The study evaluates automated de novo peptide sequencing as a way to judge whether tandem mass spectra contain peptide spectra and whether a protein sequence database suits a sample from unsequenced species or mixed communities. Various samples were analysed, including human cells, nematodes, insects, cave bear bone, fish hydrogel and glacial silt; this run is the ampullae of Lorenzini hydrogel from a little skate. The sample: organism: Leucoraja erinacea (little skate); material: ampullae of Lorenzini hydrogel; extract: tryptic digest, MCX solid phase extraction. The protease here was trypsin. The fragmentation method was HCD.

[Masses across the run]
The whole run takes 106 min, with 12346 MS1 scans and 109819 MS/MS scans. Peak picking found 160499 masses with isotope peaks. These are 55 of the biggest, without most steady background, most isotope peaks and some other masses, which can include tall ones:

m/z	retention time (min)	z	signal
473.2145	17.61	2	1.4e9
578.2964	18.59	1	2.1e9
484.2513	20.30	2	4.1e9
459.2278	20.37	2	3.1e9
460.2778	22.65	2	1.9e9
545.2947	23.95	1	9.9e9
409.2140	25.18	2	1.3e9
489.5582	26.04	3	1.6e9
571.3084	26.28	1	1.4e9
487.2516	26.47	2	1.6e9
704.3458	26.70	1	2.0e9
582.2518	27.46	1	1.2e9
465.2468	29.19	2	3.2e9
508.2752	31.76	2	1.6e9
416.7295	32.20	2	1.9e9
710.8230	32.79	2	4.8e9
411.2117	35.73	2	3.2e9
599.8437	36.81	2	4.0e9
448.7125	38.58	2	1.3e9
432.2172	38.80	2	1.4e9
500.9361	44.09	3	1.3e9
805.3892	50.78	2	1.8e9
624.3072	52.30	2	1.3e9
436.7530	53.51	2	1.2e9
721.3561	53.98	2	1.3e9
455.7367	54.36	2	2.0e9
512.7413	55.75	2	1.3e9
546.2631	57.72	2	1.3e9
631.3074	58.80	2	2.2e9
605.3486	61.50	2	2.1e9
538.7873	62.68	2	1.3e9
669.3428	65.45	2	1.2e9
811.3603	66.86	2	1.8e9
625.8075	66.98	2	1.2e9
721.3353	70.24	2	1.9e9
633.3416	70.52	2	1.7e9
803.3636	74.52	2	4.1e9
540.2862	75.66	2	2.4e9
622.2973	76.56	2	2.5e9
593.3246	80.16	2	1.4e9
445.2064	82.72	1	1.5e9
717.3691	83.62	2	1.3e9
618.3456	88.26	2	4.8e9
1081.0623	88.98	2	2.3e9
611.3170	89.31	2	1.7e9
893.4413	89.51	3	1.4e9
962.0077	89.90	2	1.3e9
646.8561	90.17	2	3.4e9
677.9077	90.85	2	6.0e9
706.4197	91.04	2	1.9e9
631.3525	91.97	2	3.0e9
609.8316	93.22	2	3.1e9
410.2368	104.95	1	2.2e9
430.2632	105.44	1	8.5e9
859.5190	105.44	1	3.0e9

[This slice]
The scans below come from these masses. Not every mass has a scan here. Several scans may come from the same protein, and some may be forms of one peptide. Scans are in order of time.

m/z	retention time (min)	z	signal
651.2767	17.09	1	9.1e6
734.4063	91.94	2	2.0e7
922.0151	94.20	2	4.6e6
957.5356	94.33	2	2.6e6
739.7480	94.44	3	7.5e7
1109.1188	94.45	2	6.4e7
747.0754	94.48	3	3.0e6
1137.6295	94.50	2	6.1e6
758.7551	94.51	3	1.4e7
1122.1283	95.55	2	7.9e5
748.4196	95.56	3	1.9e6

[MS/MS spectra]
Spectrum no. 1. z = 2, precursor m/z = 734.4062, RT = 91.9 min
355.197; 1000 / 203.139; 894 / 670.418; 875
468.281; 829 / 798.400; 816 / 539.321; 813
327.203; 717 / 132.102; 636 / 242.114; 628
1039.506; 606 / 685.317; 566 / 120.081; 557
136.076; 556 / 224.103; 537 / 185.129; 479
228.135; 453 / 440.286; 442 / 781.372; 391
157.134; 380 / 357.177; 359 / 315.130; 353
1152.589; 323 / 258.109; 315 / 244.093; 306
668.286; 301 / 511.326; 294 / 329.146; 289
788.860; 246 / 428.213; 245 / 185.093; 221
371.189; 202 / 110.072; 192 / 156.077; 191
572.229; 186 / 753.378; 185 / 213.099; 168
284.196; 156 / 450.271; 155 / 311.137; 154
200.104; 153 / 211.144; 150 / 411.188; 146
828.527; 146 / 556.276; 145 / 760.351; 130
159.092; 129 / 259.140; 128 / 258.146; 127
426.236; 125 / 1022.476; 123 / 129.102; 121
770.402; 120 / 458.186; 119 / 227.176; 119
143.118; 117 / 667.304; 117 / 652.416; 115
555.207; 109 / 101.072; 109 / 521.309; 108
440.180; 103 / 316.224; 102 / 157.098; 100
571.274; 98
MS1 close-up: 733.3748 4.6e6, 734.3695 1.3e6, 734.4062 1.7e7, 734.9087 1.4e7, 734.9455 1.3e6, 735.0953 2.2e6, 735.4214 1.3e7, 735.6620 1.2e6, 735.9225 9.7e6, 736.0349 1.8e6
Ranked matches:
1. LNEAQEIPSGLLAL (confidence 0.99)
Assigned peaks:
355.197; 1000 int(IPSG) / 203.139; 894 y2 / 670.418; 875 y7
468.281; 829 int(PSGLL) / 798.400; 816 b7 / 539.321; 813 int(PSGLLA)
327.203; 717 ? / 132.102; 636 y1 / 242.114; 628 int(PSG)
1039.506; 606 b10 / 685.317; 566 b6 / 120.081; 557 ?
136.076; 556 ? / 224.103; 537 int(PSG-H2O) / 185.129; 479 y2-H2O
228.135; 453 b2 / 440.286; 442 ? / 781.372; 391 b7-NH3
157.134; 380 ? / 357.177; 359 b3 / 315.130; 353 int(NEA)
1152.589; 323 b11 / 258.109; 315 ? / 244.093; 306 ?
668.286; 301 b6-NH3 / 511.326; 294 ? / 329.146; 289 int(EAQ)
788.860; 246 ? / 428.213; 245 b4 / 185.093; 221 ?
371.189; 202 ? / 110.072; 192 ? / 156.077; 191 ?
572.229; 186 ? / 753.378; 185 ? / 213.099; 168 ?
284.196; 156 int(GLL) / 450.271; 155 ? / 311.137; 154 int(EAQ-H2O)
200.104; 153 ? / 211.144; 150 ? / 411.188; 146 b4-NH3
828.527; 146 ? / 556.276; 145 b5 / 760.351; 130 ?
159.092; 129 ? / 259.140; 128 ? / 258.146; 127 int(SGL)
426.236; 125 ? / 1022.476; 123 b10-NH3 / 129.102; 121 ?
770.402; 120 a7 / 458.186; 119 int(EAQE) / 227.176; 119 ?
143.118; 117 ? / 667.304; 117 b6-H2O / 652.416; 115 ?
555.207; 109 ? / 101.072; 109 immonium Q / 521.309; 108 ?
440.180; 103 ? / 316.224; 102 y3 / 157.098; 100 ?
571.274; 98 ?

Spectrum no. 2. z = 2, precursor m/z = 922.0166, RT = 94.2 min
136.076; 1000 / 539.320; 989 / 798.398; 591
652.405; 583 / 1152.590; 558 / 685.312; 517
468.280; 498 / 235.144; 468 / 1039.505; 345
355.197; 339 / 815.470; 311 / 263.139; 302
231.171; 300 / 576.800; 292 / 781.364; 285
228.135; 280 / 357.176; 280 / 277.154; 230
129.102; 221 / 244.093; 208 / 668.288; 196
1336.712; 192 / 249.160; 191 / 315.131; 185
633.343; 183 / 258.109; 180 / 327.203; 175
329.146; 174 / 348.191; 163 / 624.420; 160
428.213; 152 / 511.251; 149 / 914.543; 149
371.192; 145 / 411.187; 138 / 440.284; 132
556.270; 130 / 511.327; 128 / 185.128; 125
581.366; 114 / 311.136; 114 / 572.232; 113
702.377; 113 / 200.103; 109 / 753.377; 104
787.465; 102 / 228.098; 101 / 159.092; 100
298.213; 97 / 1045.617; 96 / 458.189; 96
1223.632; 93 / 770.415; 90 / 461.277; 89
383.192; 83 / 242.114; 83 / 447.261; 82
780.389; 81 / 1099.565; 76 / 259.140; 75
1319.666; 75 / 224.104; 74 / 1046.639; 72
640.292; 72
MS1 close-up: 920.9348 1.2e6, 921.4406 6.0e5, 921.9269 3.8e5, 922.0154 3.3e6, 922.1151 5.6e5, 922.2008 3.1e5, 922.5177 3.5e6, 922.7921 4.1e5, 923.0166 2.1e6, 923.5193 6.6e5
Relative to scan 1, this peptide measures about 375.22 Da heavier. Recurring here: that scan's b2, b3, b4, b5, b6, b7, b10 and b11. Shifted by that mass: that scan's y7 to 1045.617 (y10 here).
Ranked matches:
1. LNEAQEIPSGLLALYVL (confidence 0.99)
Assigned peaks:
136.076; 1000 immonium Y / 539.320; 989 int(PSGLLA) / 798.398; 591 b7
652.405; 583 ? / 1152.590; 558 b11 / 685.312; 517 b6
468.280; 498 int(PSGLL) / 235.144; 468 ? / 1039.505; 345 b10
355.197; 339 int(IPSG) / 815.470; 311 ? / 263.139; 302 ?
231.171; 300 y2 / 576.800; 292 ? / 781.364; 285 b7-NH3
228.135; 280 b2 / 357.176; 280 b3 / 277.154; 230 ?
129.102; 221 ? / 244.093; 208 ? / 668.288; 196 b6-NH3
1336.712; 192 b13 / 249.160; 191 ? / 315.131; 185 int(NEA)
633.343; 183 ? / 258.109; 180 ? / 327.203; 175 ?
329.146; 174 int(EAQ) / 348.191; 163 int(ALY) / 624.420; 160 ?
428.213; 152 b4 / 511.251; 149 ? / 914.543; 149 ?
371.192; 145 int(QEI) / 411.187; 138 b4-NH3 / 440.284; 132 ?
556.270; 130 b5 / 511.327; 128 ? / 185.128; 125 ?
581.366; 114 ? / 311.136; 114 int(EAQ-H2O) / 572.232; 113 ?
702.377; 113 ? / 200.103; 109 ? / 753.377; 104 ?
787.465; 102 ? / 228.098; 101 ? / 159.092; 100 ?
298.213; 97 int(LLA) / 1045.617; 96 y10 / 458.189; 96 int(EAQE)
1223.632; 93 ? / 770.415; 90 ? / 461.277; 89 int(LALY)
383.192; 83 ? / 242.114; 83 int(PSG) / 447.261; 82 int(ALYV)
780.389; 81 b7-H2O / 1099.565; 76 ? / 259.140; 75 ?
1319.666; 75 b13-NH3 / 224.104; 74 int(PSG-H2O) / 1046.639; 72 ?
640.292; 72 ?

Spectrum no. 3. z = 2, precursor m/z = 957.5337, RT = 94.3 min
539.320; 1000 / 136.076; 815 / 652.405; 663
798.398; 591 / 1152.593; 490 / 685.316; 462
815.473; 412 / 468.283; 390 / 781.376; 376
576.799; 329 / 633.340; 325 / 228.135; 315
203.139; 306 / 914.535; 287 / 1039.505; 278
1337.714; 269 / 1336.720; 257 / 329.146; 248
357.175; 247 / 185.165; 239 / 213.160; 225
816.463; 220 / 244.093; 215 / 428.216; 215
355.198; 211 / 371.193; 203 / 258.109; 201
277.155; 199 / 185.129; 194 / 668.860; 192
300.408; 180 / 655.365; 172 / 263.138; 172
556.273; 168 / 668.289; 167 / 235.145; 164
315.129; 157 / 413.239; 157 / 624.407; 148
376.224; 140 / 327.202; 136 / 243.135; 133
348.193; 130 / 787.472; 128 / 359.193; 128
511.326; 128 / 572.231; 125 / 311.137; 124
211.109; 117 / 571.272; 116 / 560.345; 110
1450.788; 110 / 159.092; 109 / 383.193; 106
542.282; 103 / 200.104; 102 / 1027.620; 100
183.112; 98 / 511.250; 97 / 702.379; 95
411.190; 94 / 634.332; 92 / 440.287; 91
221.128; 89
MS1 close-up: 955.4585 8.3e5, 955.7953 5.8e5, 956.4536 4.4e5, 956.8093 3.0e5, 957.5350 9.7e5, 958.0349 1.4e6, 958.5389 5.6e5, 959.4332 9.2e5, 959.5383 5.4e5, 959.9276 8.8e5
Relative to scan 2, the neutral mass is about 71.03 Da heavier. Recurring here: that scan's b3, b4, b5, b6, b7, b10, b11 and b13.
Ranked matches:
1. LNEAQEIPSGLLALYVLA (confidence 0.99)
Assigned peaks:
539.320; 1000 int(PSGLLA) / 136.076; 815 immonium Y / 652.405; 663 ?
798.398; 591 b7 / 1152.593; 490 b11 / 685.316; 462 b6
815.473; 412 ? / 468.283; 390 int(PSGLL) / 781.376; 376 b7-NH3
576.799; 329 ? / 633.340; 325 ? / 228.135; 315 b2
203.139; 306 y2 / 914.535; 287 ? / 1039.505; 278 b10
1337.714; 269 b13 M+1 / 1336.720; 257 b13 / 329.146; 248 int(EAQ)
357.175; 247 b3 / 185.165; 239 ? / 213.160; 225 ?
816.463; 220 ? / 244.093; 215 ? / 428.216; 215 b4
355.198; 211 int(IPSG) / 371.193; 203 int(QEI) / 258.109; 201 ?
277.155; 199 ? / 185.129; 194 y2-H2O / 668.860; 192 ?
300.408; 180 ? / 655.365; 172 ? / 263.138; 172 ?
556.273; 168 b5 / 668.289; 167 b6-NH3 / 235.145; 164 ?
315.129; 157 int(NEA) / 413.239; 157 ? / 624.407; 148 ?
376.224; 140 int(LYV) / 327.202; 136 ? / 243.135; 133 ?
348.193; 130 int(ALY) / 787.472; 128 ? / 359.193; 128 ?
511.326; 128 ? / 572.231; 125 ? / 311.137; 124 int(EAQ-H2O)
211.109; 117 b2-NH3 / 571.272; 116 ? / 560.345; 110 ?
1450.788; 110 ? / 159.092; 109 ? / 383.193; 106 ?
542.282; 103 ? / 200.104; 102 ? / 1027.620; 100 ?
183.112; 98 ? / 511.250; 97 ? / 702.379; 95 ?
411.190; 94 b4-NH3 / 634.332; 92 ? / 440.287; 91 ?
221.128; 89 ?

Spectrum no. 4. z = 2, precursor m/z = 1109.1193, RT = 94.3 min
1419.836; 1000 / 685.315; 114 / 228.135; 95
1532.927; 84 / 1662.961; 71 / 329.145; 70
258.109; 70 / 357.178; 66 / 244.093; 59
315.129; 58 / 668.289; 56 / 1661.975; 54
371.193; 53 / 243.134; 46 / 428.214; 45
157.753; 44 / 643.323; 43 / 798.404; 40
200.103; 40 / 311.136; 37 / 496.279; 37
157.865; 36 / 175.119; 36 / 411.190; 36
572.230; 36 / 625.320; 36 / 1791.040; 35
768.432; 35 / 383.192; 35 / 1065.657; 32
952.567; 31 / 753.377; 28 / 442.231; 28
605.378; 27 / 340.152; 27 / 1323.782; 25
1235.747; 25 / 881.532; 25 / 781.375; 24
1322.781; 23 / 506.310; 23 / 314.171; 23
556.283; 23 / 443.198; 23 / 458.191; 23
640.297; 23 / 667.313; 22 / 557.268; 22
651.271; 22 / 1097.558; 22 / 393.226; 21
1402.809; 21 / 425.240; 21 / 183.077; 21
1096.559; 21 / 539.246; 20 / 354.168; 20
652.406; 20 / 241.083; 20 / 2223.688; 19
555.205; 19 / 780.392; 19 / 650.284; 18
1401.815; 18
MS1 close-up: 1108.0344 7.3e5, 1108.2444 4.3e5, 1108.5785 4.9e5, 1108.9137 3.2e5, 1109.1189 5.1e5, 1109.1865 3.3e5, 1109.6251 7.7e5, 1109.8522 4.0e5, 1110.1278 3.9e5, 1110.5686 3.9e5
Compared with scan 3, this peptide measures about 303.17 Da heavier. Shared peaks include that scan's b2, b3, b4, b5, b6 and b7. Moved by the same mass: scan 3's y2 to 506.310 (y4 here).
Ranked matches:
1. LNEAQEIPSGLLALYVLAFR (confidence 0.99)
Assigned peaks:
1419.836; 1000 y13 / 685.315; 114 b6 / 228.135; 95 b2
1532.927; 84 y14 / 1662.961; 71 ? / 329.145; 70 int(EAQ)
258.109; 70 int(QE) / 357.178; 66 b3 / 244.093; 59 int(NE)
315.129; 58 int(NEA) / 668.289; 56 b6-NH3 / 1661.975; 54 y15
371.193; 53 int(QEI) / 243.134; 46 int(EI) / 428.214; 45 b4
157.753; 44 ? / 643.323; 43 ? / 798.404; 40 b7
200.103; 40 int(AQ) / 311.136; 37 int(EAQ-H2O) / 496.279; 37 ?
157.865; 36 ? / 175.119; 36 y1 / 411.190; 36 b4-NH3
572.230; 36 ? / 625.320; 36 ? / 1791.040; 35 ?
768.432; 35 y6 / 383.192; 35 ? / 1065.657; 32 y9
952.567; 31 y8 / 753.377; 28 ? / 442.231; 28 int(AQEI)
605.378; 27 y5 / 340.152; 27 b3-NH3 / 1323.782; 25 y12 M+1
1235.747; 25 y11 / 881.532; 25 y7 / 781.375; 24 b7-NH3
1322.781; 23 y12 / 506.310; 23 y4 / 314.171; 23 ?
556.283; 23 b5 / 443.198; 23 ? / 458.191; 23 int(EAQE)
640.297; 23 ? / 667.313; 22 b6-H2O / 557.268; 22 ?
651.271; 22 ? / 1097.558; 22 ? / 393.226; 21 y3
1402.809; 21 y13-NH3 / 425.240; 21 ? / 183.077; 21 ?
1096.559; 21 ? / 539.246; 20 b5-NH3 / 354.168; 20 ?
652.406; 20 ? / 241.083; 20 ? / 2223.688; 19 ?
555.205; 19 ? / 780.392; 19 b7-H2O / 650.284; 18 ?
1401.815; 18 y13-H2O

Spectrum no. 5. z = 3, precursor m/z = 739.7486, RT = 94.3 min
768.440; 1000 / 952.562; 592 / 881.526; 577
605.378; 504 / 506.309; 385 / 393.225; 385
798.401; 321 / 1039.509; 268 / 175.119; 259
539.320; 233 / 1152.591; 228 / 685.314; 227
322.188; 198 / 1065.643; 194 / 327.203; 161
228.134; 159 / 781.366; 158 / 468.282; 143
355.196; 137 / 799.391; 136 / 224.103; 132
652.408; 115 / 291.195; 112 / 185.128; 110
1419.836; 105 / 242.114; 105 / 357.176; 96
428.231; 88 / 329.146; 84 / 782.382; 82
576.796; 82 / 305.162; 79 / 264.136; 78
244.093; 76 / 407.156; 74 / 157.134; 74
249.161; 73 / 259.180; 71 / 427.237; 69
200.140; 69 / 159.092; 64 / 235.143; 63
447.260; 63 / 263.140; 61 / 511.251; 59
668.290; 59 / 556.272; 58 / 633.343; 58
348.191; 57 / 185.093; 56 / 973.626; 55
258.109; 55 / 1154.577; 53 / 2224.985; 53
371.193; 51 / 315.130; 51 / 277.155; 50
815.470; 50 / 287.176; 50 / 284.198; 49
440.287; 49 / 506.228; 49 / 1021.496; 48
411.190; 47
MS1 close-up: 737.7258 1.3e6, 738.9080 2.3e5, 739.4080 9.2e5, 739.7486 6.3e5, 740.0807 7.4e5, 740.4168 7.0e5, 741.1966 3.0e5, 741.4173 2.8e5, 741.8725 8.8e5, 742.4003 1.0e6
Same neutral mass as scan 4, in a different charge state and at about the same time. The peaks in common include that scan's y3, y4, y5, y6, y7, y8, y9 and y13.
Ranked matches:
1. LNEAQEIPSGLLALYVLAFR (confidence 0.99)
Assigned peaks:
768.440; 1000 y6 / 952.562; 592 y8 / 881.526; 577 y7
605.378; 504 y5 / 506.309; 385 y4 / 393.225; 385 y3
798.401; 321 b7 / 1039.509; 268 b10 / 175.119; 259 y1
539.320; 233 int(PSGLLA) / 1152.591; 228 b11 / 685.314; 227 b6
322.188; 198 y2 / 1065.643; 194 y9 / 327.203; 161 ?
228.134; 159 b2 / 781.366; 158 b7-NH3 / 468.282; 143 int(PSGLL)
355.196; 137 int(IPSG) / 799.391; 136 ? / 224.103; 132 int(PSG-H2O)
652.408; 115 ? / 291.195; 112 ? / 185.128; 110 int(LA)
1419.836; 105 y13 / 242.114; 105 int(PSG) / 357.176; 96 b3
428.231; 88 ? / 329.146; 84 int(EAQ) / 782.382; 82 ?
576.796; 82 ? / 305.162; 79 y2-NH3 / 264.136; 78 ?
244.093; 76 int(NE) / 407.156; 74 ? / 157.134; 74 int(LA-CO)
249.161; 73 int(LY-CO) / 259.180; 71 ? / 427.237; 69 ?
200.140; 69 a2 / 159.092; 64 ? / 235.143; 63 int(YV-CO)
447.260; 63 int(ALYV) / 263.140; 61 int(YV) / 511.251; 59 ?
668.290; 59 b6-NH3 / 556.272; 58 b5 / 633.343; 58 ?
348.191; 57 int(ALY) / 185.093; 56 int(PS) / 973.626; 55 ?
258.109; 55 int(QE) / 1154.577; 53 ? / 2224.985; 53 ?
371.193; 51 int(QEI) / 315.130; 51 int(NEA) / 277.155; 50 int(LY)
815.470; 50 ? / 287.176; 50 ? / 284.198; 49 int(GLL)
440.287; 49 ? / 506.228; 49 ? / 1021.496; 48 b10-H2O
411.190; 47 b4-NH3

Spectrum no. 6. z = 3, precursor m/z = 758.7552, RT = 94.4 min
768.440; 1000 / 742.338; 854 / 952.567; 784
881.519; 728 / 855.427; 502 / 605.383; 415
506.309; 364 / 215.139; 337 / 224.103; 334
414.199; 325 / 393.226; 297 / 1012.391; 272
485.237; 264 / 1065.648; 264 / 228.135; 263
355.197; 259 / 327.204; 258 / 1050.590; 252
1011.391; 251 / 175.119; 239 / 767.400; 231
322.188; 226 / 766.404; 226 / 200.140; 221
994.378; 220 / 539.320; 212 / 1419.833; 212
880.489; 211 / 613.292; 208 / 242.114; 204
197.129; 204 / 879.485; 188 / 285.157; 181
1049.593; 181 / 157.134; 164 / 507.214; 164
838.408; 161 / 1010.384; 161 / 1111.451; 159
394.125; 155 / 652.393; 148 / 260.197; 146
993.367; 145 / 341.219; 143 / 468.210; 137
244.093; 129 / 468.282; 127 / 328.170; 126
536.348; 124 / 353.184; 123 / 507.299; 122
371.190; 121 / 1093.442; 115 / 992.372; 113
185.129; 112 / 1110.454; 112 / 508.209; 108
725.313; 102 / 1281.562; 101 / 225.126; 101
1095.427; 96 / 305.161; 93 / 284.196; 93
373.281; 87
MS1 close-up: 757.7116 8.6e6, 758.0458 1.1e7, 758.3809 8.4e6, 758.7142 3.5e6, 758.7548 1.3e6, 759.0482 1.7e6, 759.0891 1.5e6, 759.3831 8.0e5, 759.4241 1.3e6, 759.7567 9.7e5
Against scan 4, this peptide measures about 57.02 Da heavier. The peaks in common include scan 4's y3, y4, y5, y6, y7, y8, y9 and y13. Moved by the same mass: scan 4's b2 to 285.157, b3 to 414.199, b4 to 485.237, b5 to 613.292, b6 to 742.338.
Ranked matches:
1. [Carbamidomethyl]-LNEAQEIPSGLLALYVLAFR (confidence 0.70)
Assigned peaks:
768.440; 1000 y6 / 742.338; 854 b6 / 952.567; 784 y8
881.519; 728 y7 / 855.427; 502 b7 / 605.383; 415 y5
506.309; 364 y4 / 215.139; 337 ? / 224.103; 334 int(PSG-H2O)
414.199; 325 b3 / 393.226; 297 y3 / 1012.391; 272 ?
485.237; 264 b4 / 1065.648; 264 y9 / 228.135; 263 ?
355.197; 259 int(IPSG) / 327.204; 258 ? / 1050.590; 252 ?
1011.391; 251 ? / 175.119; 239 y1 / 767.400; 231 ?
322.188; 226 y2 / 766.404; 226 ? / 200.140; 221 ?
994.378; 220 ? / 539.320; 212 int(PSGLLA) / 1419.833; 212 y13
880.489; 211 ? / 613.292; 208 b5 / 242.114; 204 int(PSG)
197.129; 204 ? / 879.485; 188 ? / 285.157; 181 b2
1049.593; 181 ? / 157.134; 164 int(LA-CO) / 507.214; 164 ?
838.408; 161 b7-NH3 / 1010.384; 161 ? / 1111.451; 159 ?
394.125; 155 ? / 652.393; 148 ? / 260.197; 146 ?
993.367; 145 ? / 341.219; 143 ? / 468.210; 137 b4-NH3
244.093; 129 int(NE) / 468.282; 127 int(PSGLL) / 328.170; 126 ?
536.348; 124 ? / 353.184; 123 ? / 507.299; 122 ?
371.190; 121 ? / 1093.442; 115 ? / 992.372; 113 ?
185.129; 112 int(LA) / 1110.454; 112 ? / 508.209; 108 ?
725.313; 102 b6-NH3 / 1281.562; 101 ? / 225.126; 101 ?
1095.427; 96 ? / 305.161; 93 y2-NH3 / 284.196; 93 int(GLL)
373.281; 87 ?

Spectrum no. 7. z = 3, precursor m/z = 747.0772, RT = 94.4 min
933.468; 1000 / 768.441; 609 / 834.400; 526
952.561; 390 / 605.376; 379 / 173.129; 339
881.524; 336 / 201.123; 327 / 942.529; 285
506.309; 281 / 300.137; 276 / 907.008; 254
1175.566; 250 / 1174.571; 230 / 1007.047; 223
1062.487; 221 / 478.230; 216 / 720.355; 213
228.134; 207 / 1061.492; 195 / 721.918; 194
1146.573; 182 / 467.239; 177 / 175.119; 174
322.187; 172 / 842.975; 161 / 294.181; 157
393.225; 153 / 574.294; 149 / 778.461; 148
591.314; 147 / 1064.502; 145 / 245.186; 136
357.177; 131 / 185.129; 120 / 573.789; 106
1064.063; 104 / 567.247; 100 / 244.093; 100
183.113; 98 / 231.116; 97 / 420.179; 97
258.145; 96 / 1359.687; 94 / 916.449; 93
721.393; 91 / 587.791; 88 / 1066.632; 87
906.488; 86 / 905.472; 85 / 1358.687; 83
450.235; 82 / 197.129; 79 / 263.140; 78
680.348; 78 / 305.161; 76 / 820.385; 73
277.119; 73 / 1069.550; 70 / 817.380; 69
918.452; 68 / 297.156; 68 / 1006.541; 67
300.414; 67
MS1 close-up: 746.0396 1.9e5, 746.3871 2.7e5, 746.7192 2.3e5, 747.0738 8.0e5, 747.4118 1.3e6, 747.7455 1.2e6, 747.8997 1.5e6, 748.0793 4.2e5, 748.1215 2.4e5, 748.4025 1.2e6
Against scan 4, the neutral mass is about 21.99 Da heavier. The peaks in common include that scan's b3, y1, y3, y4, y5, y6, y7 and y8. Shifted by that mass: scan 4's b7 to 820.385.
Ranked matches:
1. LNEAQEIPSGLLALYVLAFR with a sodium ion in place of a proton (+21.982 Da) (unlocalised) (confidence 0.90)
Assigned peaks:
933.468; 1000 ? / 768.441; 609 y6 / 834.400; 526 ?
952.561; 390 y8 / 605.376; 379 y5 / 173.129; 339 ?
881.524; 336 y7 / 201.123; 327 ? / 942.529; 285 ?
506.309; 281 y4 / 300.137; 276 ? / 907.008; 254 ?
1175.566; 250 b11 M+1 / 1174.571; 230 b11 / 1007.047; 223 ?
1062.487; 221 b10 M+1 / 478.230; 216 ? / 720.355; 213 ?
228.134; 207 b2 / 1061.492; 195 b10 / 721.918; 194 ?
1146.573; 182 a11 / 467.239; 177 ? / 175.119; 174 y1
322.187; 172 y2 / 842.975; 161 ? / 294.181; 157 ?
393.225; 153 y3 / 574.294; 149 ? / 778.461; 148 ?
591.314; 147 ? / 1064.502; 145 ? / 245.186; 136 ?
357.177; 131 b3 / 185.129; 120 ? / 573.789; 106 ?
1064.063; 104 ? / 567.247; 100 ? / 244.093; 100 ?
183.113; 98 ? / 231.116; 97 ? / 420.179; 97 ?
258.145; 96 int(SGL) / 1359.687; 94 b13 M+1 / 916.449; 93 ?
721.393; 91 ? / 587.791; 88 ? / 1066.632; 87 ?
906.488; 86 ? / 905.472; 85 ? / 1358.687; 83 b13
450.235; 82 ? / 197.129; 79 ? / 263.140; 78 ?
680.348; 78 ? / 305.161; 76 y2-NH3 / 820.385; 73 b7
277.119; 73 ? / 1069.550; 70 ? / 817.380; 69 ?
918.452; 68 ? / 297.156; 68 ? / 1006.541; 67 y18++
300.414; 67 ?

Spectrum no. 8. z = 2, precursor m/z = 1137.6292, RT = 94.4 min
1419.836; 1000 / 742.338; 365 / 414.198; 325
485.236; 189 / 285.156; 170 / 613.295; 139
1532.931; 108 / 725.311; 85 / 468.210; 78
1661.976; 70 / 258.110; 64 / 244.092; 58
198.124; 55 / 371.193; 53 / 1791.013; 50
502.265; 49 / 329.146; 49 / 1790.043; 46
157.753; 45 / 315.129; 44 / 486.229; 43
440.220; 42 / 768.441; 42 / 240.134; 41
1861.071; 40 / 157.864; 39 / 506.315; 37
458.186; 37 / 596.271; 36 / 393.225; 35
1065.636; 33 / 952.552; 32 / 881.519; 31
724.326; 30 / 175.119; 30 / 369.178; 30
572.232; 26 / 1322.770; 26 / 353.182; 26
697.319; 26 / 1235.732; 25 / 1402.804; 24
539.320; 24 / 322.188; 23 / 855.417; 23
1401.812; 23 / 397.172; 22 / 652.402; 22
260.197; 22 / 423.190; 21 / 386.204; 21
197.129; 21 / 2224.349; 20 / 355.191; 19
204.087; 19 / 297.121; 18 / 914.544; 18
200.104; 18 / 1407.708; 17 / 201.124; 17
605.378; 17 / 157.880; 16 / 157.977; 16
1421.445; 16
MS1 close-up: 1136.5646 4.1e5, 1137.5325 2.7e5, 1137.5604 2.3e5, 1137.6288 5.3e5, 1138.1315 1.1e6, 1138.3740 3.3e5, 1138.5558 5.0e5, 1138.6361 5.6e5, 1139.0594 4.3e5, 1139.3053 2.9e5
Compared with scan 4, this peptide measures about 57.02 Da heavier. Shared peaks include that scan's y7, y8, y9, y11, y12, y13, y14 and y15. Shifted by that mass: scan 4's b2 to 285.156, b3 to 414.198, b4 to 485.236, b5 to 613.295, b6 to 742.338.
Ranked matches:
1. [Carbamidomethyl]-LNEAQEIPSGLLALYVLAFR (confidence 0.70)
Assigned peaks:
1419.836; 1000 y13 / 742.338; 365 b6 / 414.198; 325 b3
485.236; 189 b4 / 285.156; 170 b2 / 613.295; 139 b5
1532.931; 108 y14 / 725.311; 85 b6-NH3 / 468.210; 78 b4-NH3
1661.976; 70 y15 / 258.110; 64 int(QE) / 244.092; 58 int(NE)
198.124; 55 ? / 371.193; 53 int(QEI) / 1791.013; 50 ?
502.265; 49 ? / 329.146; 49 int(EAQ) / 1790.043; 46 y16
157.753; 45 ? / 315.129; 44 int(NEA) / 486.229; 43 ?
440.220; 42 ? / 768.441; 42 y6 / 240.134; 41 ?
1861.071; 40 y17 / 157.864; 39 ? / 506.315; 37 y4
458.186; 37 int(EAQE) / 596.271; 36 b5-NH3 / 393.225; 35 y3
1065.636; 33 y9 / 952.552; 32 y8 / 881.519; 31 y7
724.326; 30 b6-H2O / 175.119; 30 y1 / 369.178; 30 ?
572.232; 26 ? / 1322.770; 26 y12 / 353.182; 26 int(QEI-H2O)
697.319; 26 ? / 1235.732; 25 y11 / 1402.804; 24 y13-NH3
539.320; 24 int(PSGLLA) / 322.188; 23 y2 / 855.417; 23 b7
1401.812; 23 y13-H2O / 397.172; 22 b3-NH3 / 652.402; 22 ?
260.197; 22 ? / 423.190; 21 ? / 386.204; 21 a3
197.129; 21 ? / 2224.349; 20 ? / 355.191; 19 ?
204.087; 19 ? / 297.121; 18 int(NEA-H2O) / 914.544; 18 ?
200.104; 18 int(AQ) / 1407.708; 17 ? / 201.124; 17 ?
605.378; 17 y5 / 157.880; 16 ? / 157.977; 16 ?
1421.445; 16 ?

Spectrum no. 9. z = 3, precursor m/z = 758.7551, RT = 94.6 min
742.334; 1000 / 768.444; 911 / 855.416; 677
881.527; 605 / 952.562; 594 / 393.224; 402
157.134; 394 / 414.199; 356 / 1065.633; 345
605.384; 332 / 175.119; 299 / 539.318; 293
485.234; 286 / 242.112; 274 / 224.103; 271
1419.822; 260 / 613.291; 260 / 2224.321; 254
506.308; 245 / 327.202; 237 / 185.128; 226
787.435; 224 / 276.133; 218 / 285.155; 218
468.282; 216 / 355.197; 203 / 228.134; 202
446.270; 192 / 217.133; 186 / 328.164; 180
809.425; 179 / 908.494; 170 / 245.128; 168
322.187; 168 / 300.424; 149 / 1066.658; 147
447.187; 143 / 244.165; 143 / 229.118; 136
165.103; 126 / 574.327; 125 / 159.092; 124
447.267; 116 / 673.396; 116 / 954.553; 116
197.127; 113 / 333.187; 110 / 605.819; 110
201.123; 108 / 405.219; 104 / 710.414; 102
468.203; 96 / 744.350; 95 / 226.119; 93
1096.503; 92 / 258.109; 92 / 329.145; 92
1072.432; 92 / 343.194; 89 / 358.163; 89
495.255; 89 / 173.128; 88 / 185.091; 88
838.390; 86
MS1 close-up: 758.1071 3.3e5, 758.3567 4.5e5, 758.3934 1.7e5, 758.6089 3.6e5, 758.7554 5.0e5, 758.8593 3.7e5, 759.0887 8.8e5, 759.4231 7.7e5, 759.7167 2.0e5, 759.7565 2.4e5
Compared with scan 4, this peptide measures about 57.02 Da heavier. Shared peaks include scan 4's y3, y4, y5, y6, y7, y8, y9 and y13. Moved by the same mass: scan 4's b2 to 285.155, b3 to 414.199, b4 to 485.234, b5 to 613.291, b6 to 742.334.
Ranked matches:
1. [Carbamidomethyl]-LNEAQEIPSGLLALYVLAFR (confidence 0.75)
Assigned peaks:
742.334; 1000 b6 / 768.444; 911 y6 / 855.416; 677 b7
881.527; 605 y7 / 952.562; 594 y8 / 393.224; 402 y3
157.134; 394 int(LA-CO) / 414.199; 356 b3 / 1065.633; 345 y9
605.384; 332 y5 / 175.119; 299 y1 / 539.318; 293 int(PSGLLA)
485.234; 286 b4 / 242.112; 274 int(PSG) / 224.103; 271 int(PSG-H2O)
1419.822; 260 y13 / 613.291; 260 b5 / 2224.321; 254 ?
506.308; 245 y4 / 327.202; 237 ? / 185.128; 226 int(LA)
787.435; 224 ? / 276.133; 218 ? / 285.155; 218 b2
468.282; 216 int(PSGLL) / 355.197; 203 int(IPSG) / 228.134; 202 ?
446.270; 192 ? / 217.133; 186 ? / 328.164; 180 ?
809.425; 179 ? / 908.494; 170 ? / 245.128; 168 ?
322.187; 168 y2 / 300.424; 149 ? / 1066.658; 147 ?
447.187; 143 ? / 244.165; 143 ? / 229.118; 136 ?
165.103; 126 ? / 574.327; 125 ? / 159.092; 124 ?
447.267; 116 ? / 673.396; 116 ? / 954.553; 116 ?
197.127; 113 ? / 333.187; 110 ? / 605.819; 110 ?
201.123; 108 ? / 405.219; 104 ? / 710.414; 102 y13++
468.203; 96 b4-NH3 / 744.350; 95 ? / 226.119; 93 ?
1096.503; 92 ? / 258.109; 92 int(QE) / 329.145; 92 int(EAQ)
1072.432; 92 ? / 343.194; 89 ? / 358.163; 89 ?
495.255; 89 ? / 173.128; 88 ? / 185.091; 88 int(PS)
838.390; 86 b7-NH3

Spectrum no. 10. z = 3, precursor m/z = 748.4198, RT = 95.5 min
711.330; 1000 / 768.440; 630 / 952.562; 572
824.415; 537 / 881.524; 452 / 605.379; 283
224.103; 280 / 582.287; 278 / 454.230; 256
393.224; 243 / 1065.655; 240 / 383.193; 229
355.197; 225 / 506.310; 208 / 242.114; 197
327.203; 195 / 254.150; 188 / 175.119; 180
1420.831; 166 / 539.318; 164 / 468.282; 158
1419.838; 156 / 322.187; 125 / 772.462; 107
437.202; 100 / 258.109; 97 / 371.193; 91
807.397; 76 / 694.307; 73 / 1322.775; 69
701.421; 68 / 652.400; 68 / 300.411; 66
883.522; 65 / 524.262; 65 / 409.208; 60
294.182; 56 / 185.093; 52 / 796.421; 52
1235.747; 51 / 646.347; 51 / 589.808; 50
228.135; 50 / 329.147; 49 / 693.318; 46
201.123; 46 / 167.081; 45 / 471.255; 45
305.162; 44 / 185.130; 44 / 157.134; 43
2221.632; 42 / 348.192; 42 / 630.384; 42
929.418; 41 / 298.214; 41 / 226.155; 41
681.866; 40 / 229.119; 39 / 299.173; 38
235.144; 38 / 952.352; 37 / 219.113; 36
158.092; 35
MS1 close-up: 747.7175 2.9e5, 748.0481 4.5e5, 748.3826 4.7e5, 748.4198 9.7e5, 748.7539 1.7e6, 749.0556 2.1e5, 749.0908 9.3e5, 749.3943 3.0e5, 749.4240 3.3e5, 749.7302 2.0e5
Relative to scan 4, this peptide measures about 26.01 Da heavier. Recurring here: that scan's y5, y6, y7, y8, y9, y11, y12 and y13. Moved by the same mass: scan 4's b2 to 254.150, b3 to 383.193, b4 to 454.230, b5 to 582.287, b6 to 711.330.
Ranked matches:
1. [Delta:H(2)C(2)]-LNEAQEIPSGLLALYVLAFR (confidence 0.75)
Assigned peaks:
711.330; 1000 b6 / 768.440; 630 y6 / 952.562; 572 y8
824.415; 537 b7 / 881.524; 452 y7 / 605.379; 283 y5
224.103; 280 int(PSG-H2O) / 582.287; 278 b5 / 454.230; 256 b4
393.224; 243 y3 / 1065.655; 240 y9 / 383.193; 229 b3
355.197; 225 a3 / 506.310; 208 y4 / 242.114; 197 int(PSG)
327.203; 195 ? / 254.150; 188 b2 / 175.119; 180 y1
1420.831; 166 y13 M+1 / 539.318; 164 int(PSGLLA) / 468.282; 158 int(PSGLL)
1419.838; 156 y13 / 322.187; 125 y2 / 772.462; 107 ?
437.202; 100 b4-NH3 / 258.109; 97 int(QE) / 371.193; 91 int(QEI)
807.397; 76 ? / 694.307; 73 b6-NH3 / 1322.775; 69 y12
701.421; 68 y13-H2O++ / 652.400; 68 ? / 300.411; 66 ?
883.522; 65 ? / 524.262; 65 ? / 409.208; 60 ?
294.182; 56 ? / 185.093; 52 int(PS) / 796.421; 52 a7
1235.747; 51 y11 / 646.347; 51 ? / 589.808; 50 ?
228.135; 50 ? / 329.147; 49 int(EAQ) / 693.318; 46 b6-H2O
201.123; 46 ? / 167.081; 45 int(PS-H2O) / 471.255; 45 ?
305.162; 44 y2-NH3 / 185.130; 44 int(LA) / 157.134; 43 int(LA-CO)
2221.632; 42 ? / 348.192; 42 int(ALY) / 630.384; 42 ?
929.418; 41 ? / 298.214; 41 int(LLA) / 226.155; 41 a2
681.866; 40 ? / 229.119; 39 ? / 299.173; 38 ?
235.144; 38 ? / 952.352; 37 ? / 219.113; 36 int(AF)
158.092; 35 y1-NH3

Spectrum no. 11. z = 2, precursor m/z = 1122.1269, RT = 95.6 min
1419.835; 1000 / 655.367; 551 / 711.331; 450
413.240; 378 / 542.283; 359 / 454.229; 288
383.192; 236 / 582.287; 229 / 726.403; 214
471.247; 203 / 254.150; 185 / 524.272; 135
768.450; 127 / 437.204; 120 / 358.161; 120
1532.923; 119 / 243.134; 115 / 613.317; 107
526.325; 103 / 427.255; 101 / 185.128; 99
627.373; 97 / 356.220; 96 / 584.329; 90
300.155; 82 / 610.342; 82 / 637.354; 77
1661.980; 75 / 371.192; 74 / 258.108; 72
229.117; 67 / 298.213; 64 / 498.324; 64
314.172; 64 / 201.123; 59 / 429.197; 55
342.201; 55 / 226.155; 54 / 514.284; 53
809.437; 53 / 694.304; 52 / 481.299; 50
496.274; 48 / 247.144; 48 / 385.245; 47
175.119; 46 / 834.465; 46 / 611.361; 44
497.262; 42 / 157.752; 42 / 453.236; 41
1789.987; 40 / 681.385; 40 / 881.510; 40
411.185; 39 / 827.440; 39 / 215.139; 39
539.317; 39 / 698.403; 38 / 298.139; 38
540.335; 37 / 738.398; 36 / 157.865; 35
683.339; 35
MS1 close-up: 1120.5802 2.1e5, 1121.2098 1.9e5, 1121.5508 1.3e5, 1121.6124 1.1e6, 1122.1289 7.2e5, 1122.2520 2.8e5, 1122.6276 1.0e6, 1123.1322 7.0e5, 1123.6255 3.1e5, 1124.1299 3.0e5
Ranked matches:
1. [Delta:H(2)C(2)]-LNEAQEIPSGLLALYVLAFR (confidence 0.40)
Assigned peaks:
1419.835; 1000 y13 / 655.367; 551 ? / 711.331; 450 b6
413.240; 378 ? / 542.283; 359 ? / 454.229; 288 b4
383.192; 236 b3 / 582.287; 229 b5 / 726.403; 214 ?
471.247; 203 ? / 254.150; 185 b2 / 524.272; 135 ?
768.450; 127 ? / 437.204; 120 b4-NH3 / 358.161; 120 ?
1532.923; 119 y14 / 243.134; 115 int(EI) / 613.317; 107 ?
526.325; 103 ? / 427.255; 101 ? / 185.128; 99 int(LA)
627.373; 97 ? / 356.220; 96 ? / 584.329; 90 ?
300.155; 82 ? / 610.342; 82 ? / 637.354; 77 ?
1661.980; 75 ? / 371.192; 74 int(QEI) / 258.108; 72 int(QE)
229.117; 67 ? / 298.213; 64 int(LLA) / 498.324; 64 ?
314.172; 64 ? / 201.123; 59 ? / 429.197; 55 ?
342.201; 55 ? / 226.155; 54 a2 / 514.284; 53 ?
809.437; 53 ? / 694.304; 52 b6-NH3 / 481.299; 50 ?
496.274; 48 ? / 247.144; 48 ? / 385.245; 47 ?
175.119; 46 y1 / 834.465; 46 ? / 611.361; 44 ?
497.262; 42 ? / 157.752; 42 ? / 453.236; 41 ?
1789.987; 40 ? / 681.385; 40 ? / 881.510; 40 ?
411.185; 39 ? / 827.440; 39 ? / 215.139; 39 int(EI-CO)
539.317; 39 int(PSGLLA) / 698.403; 38 ? / 298.139; 38 ?
540.335; 37 ? / 738.398; 36 ? / 157.865; 35 ?
683.339; 35 a6

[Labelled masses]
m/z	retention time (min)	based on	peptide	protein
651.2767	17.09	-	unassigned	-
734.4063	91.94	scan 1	LNEAQEIPSGLLAL	TCN1
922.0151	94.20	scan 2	LNEAQEIPSGLLALYVL	TCN1
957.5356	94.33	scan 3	LNEAQEIPSGLLALYVLA	TCN1
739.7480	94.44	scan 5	LNEAQEIPSGLLALYVLAFR	TCN1
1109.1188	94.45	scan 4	LNEAQEIPSGLLALYVLAFR	TCN1
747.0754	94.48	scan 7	LNEAQEIPSGLLALYVLAFR with a sodium ion in place of a proton (+21.982 Da) (unlocalised)	TCN1
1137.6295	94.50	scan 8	[Carbamidomethyl]-LNEAQEIPSGLLALYVLAFR (uncertain)	TCN1, if the peptide is right
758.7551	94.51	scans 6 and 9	[Carbamidomethyl]-LNEAQEIPSGLLALYVLAFR (uncertain)	TCN1, if the peptide is right
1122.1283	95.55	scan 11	[Delta:H(2)C(2)]-LNEAQEIPSGLLALYVLAFR (only a guess)	TCN1, if the peptide is right
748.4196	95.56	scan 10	[Delta:H(2)C(2)]-LNEAQEIPSGLLALYVLAFR (uncertain)	TCN1, if the peptide is right

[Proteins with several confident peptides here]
- Scans 1, 2, 3, 4, 5 and 7: 4 peptides of Transcobalamin 1 (TCN1, A0A0B4UD87, Leucoraja erinaceus). These scans cover residues 79-98 of its 417 residues. Scans 6, 8, 9, 10 and 11 may belong here too.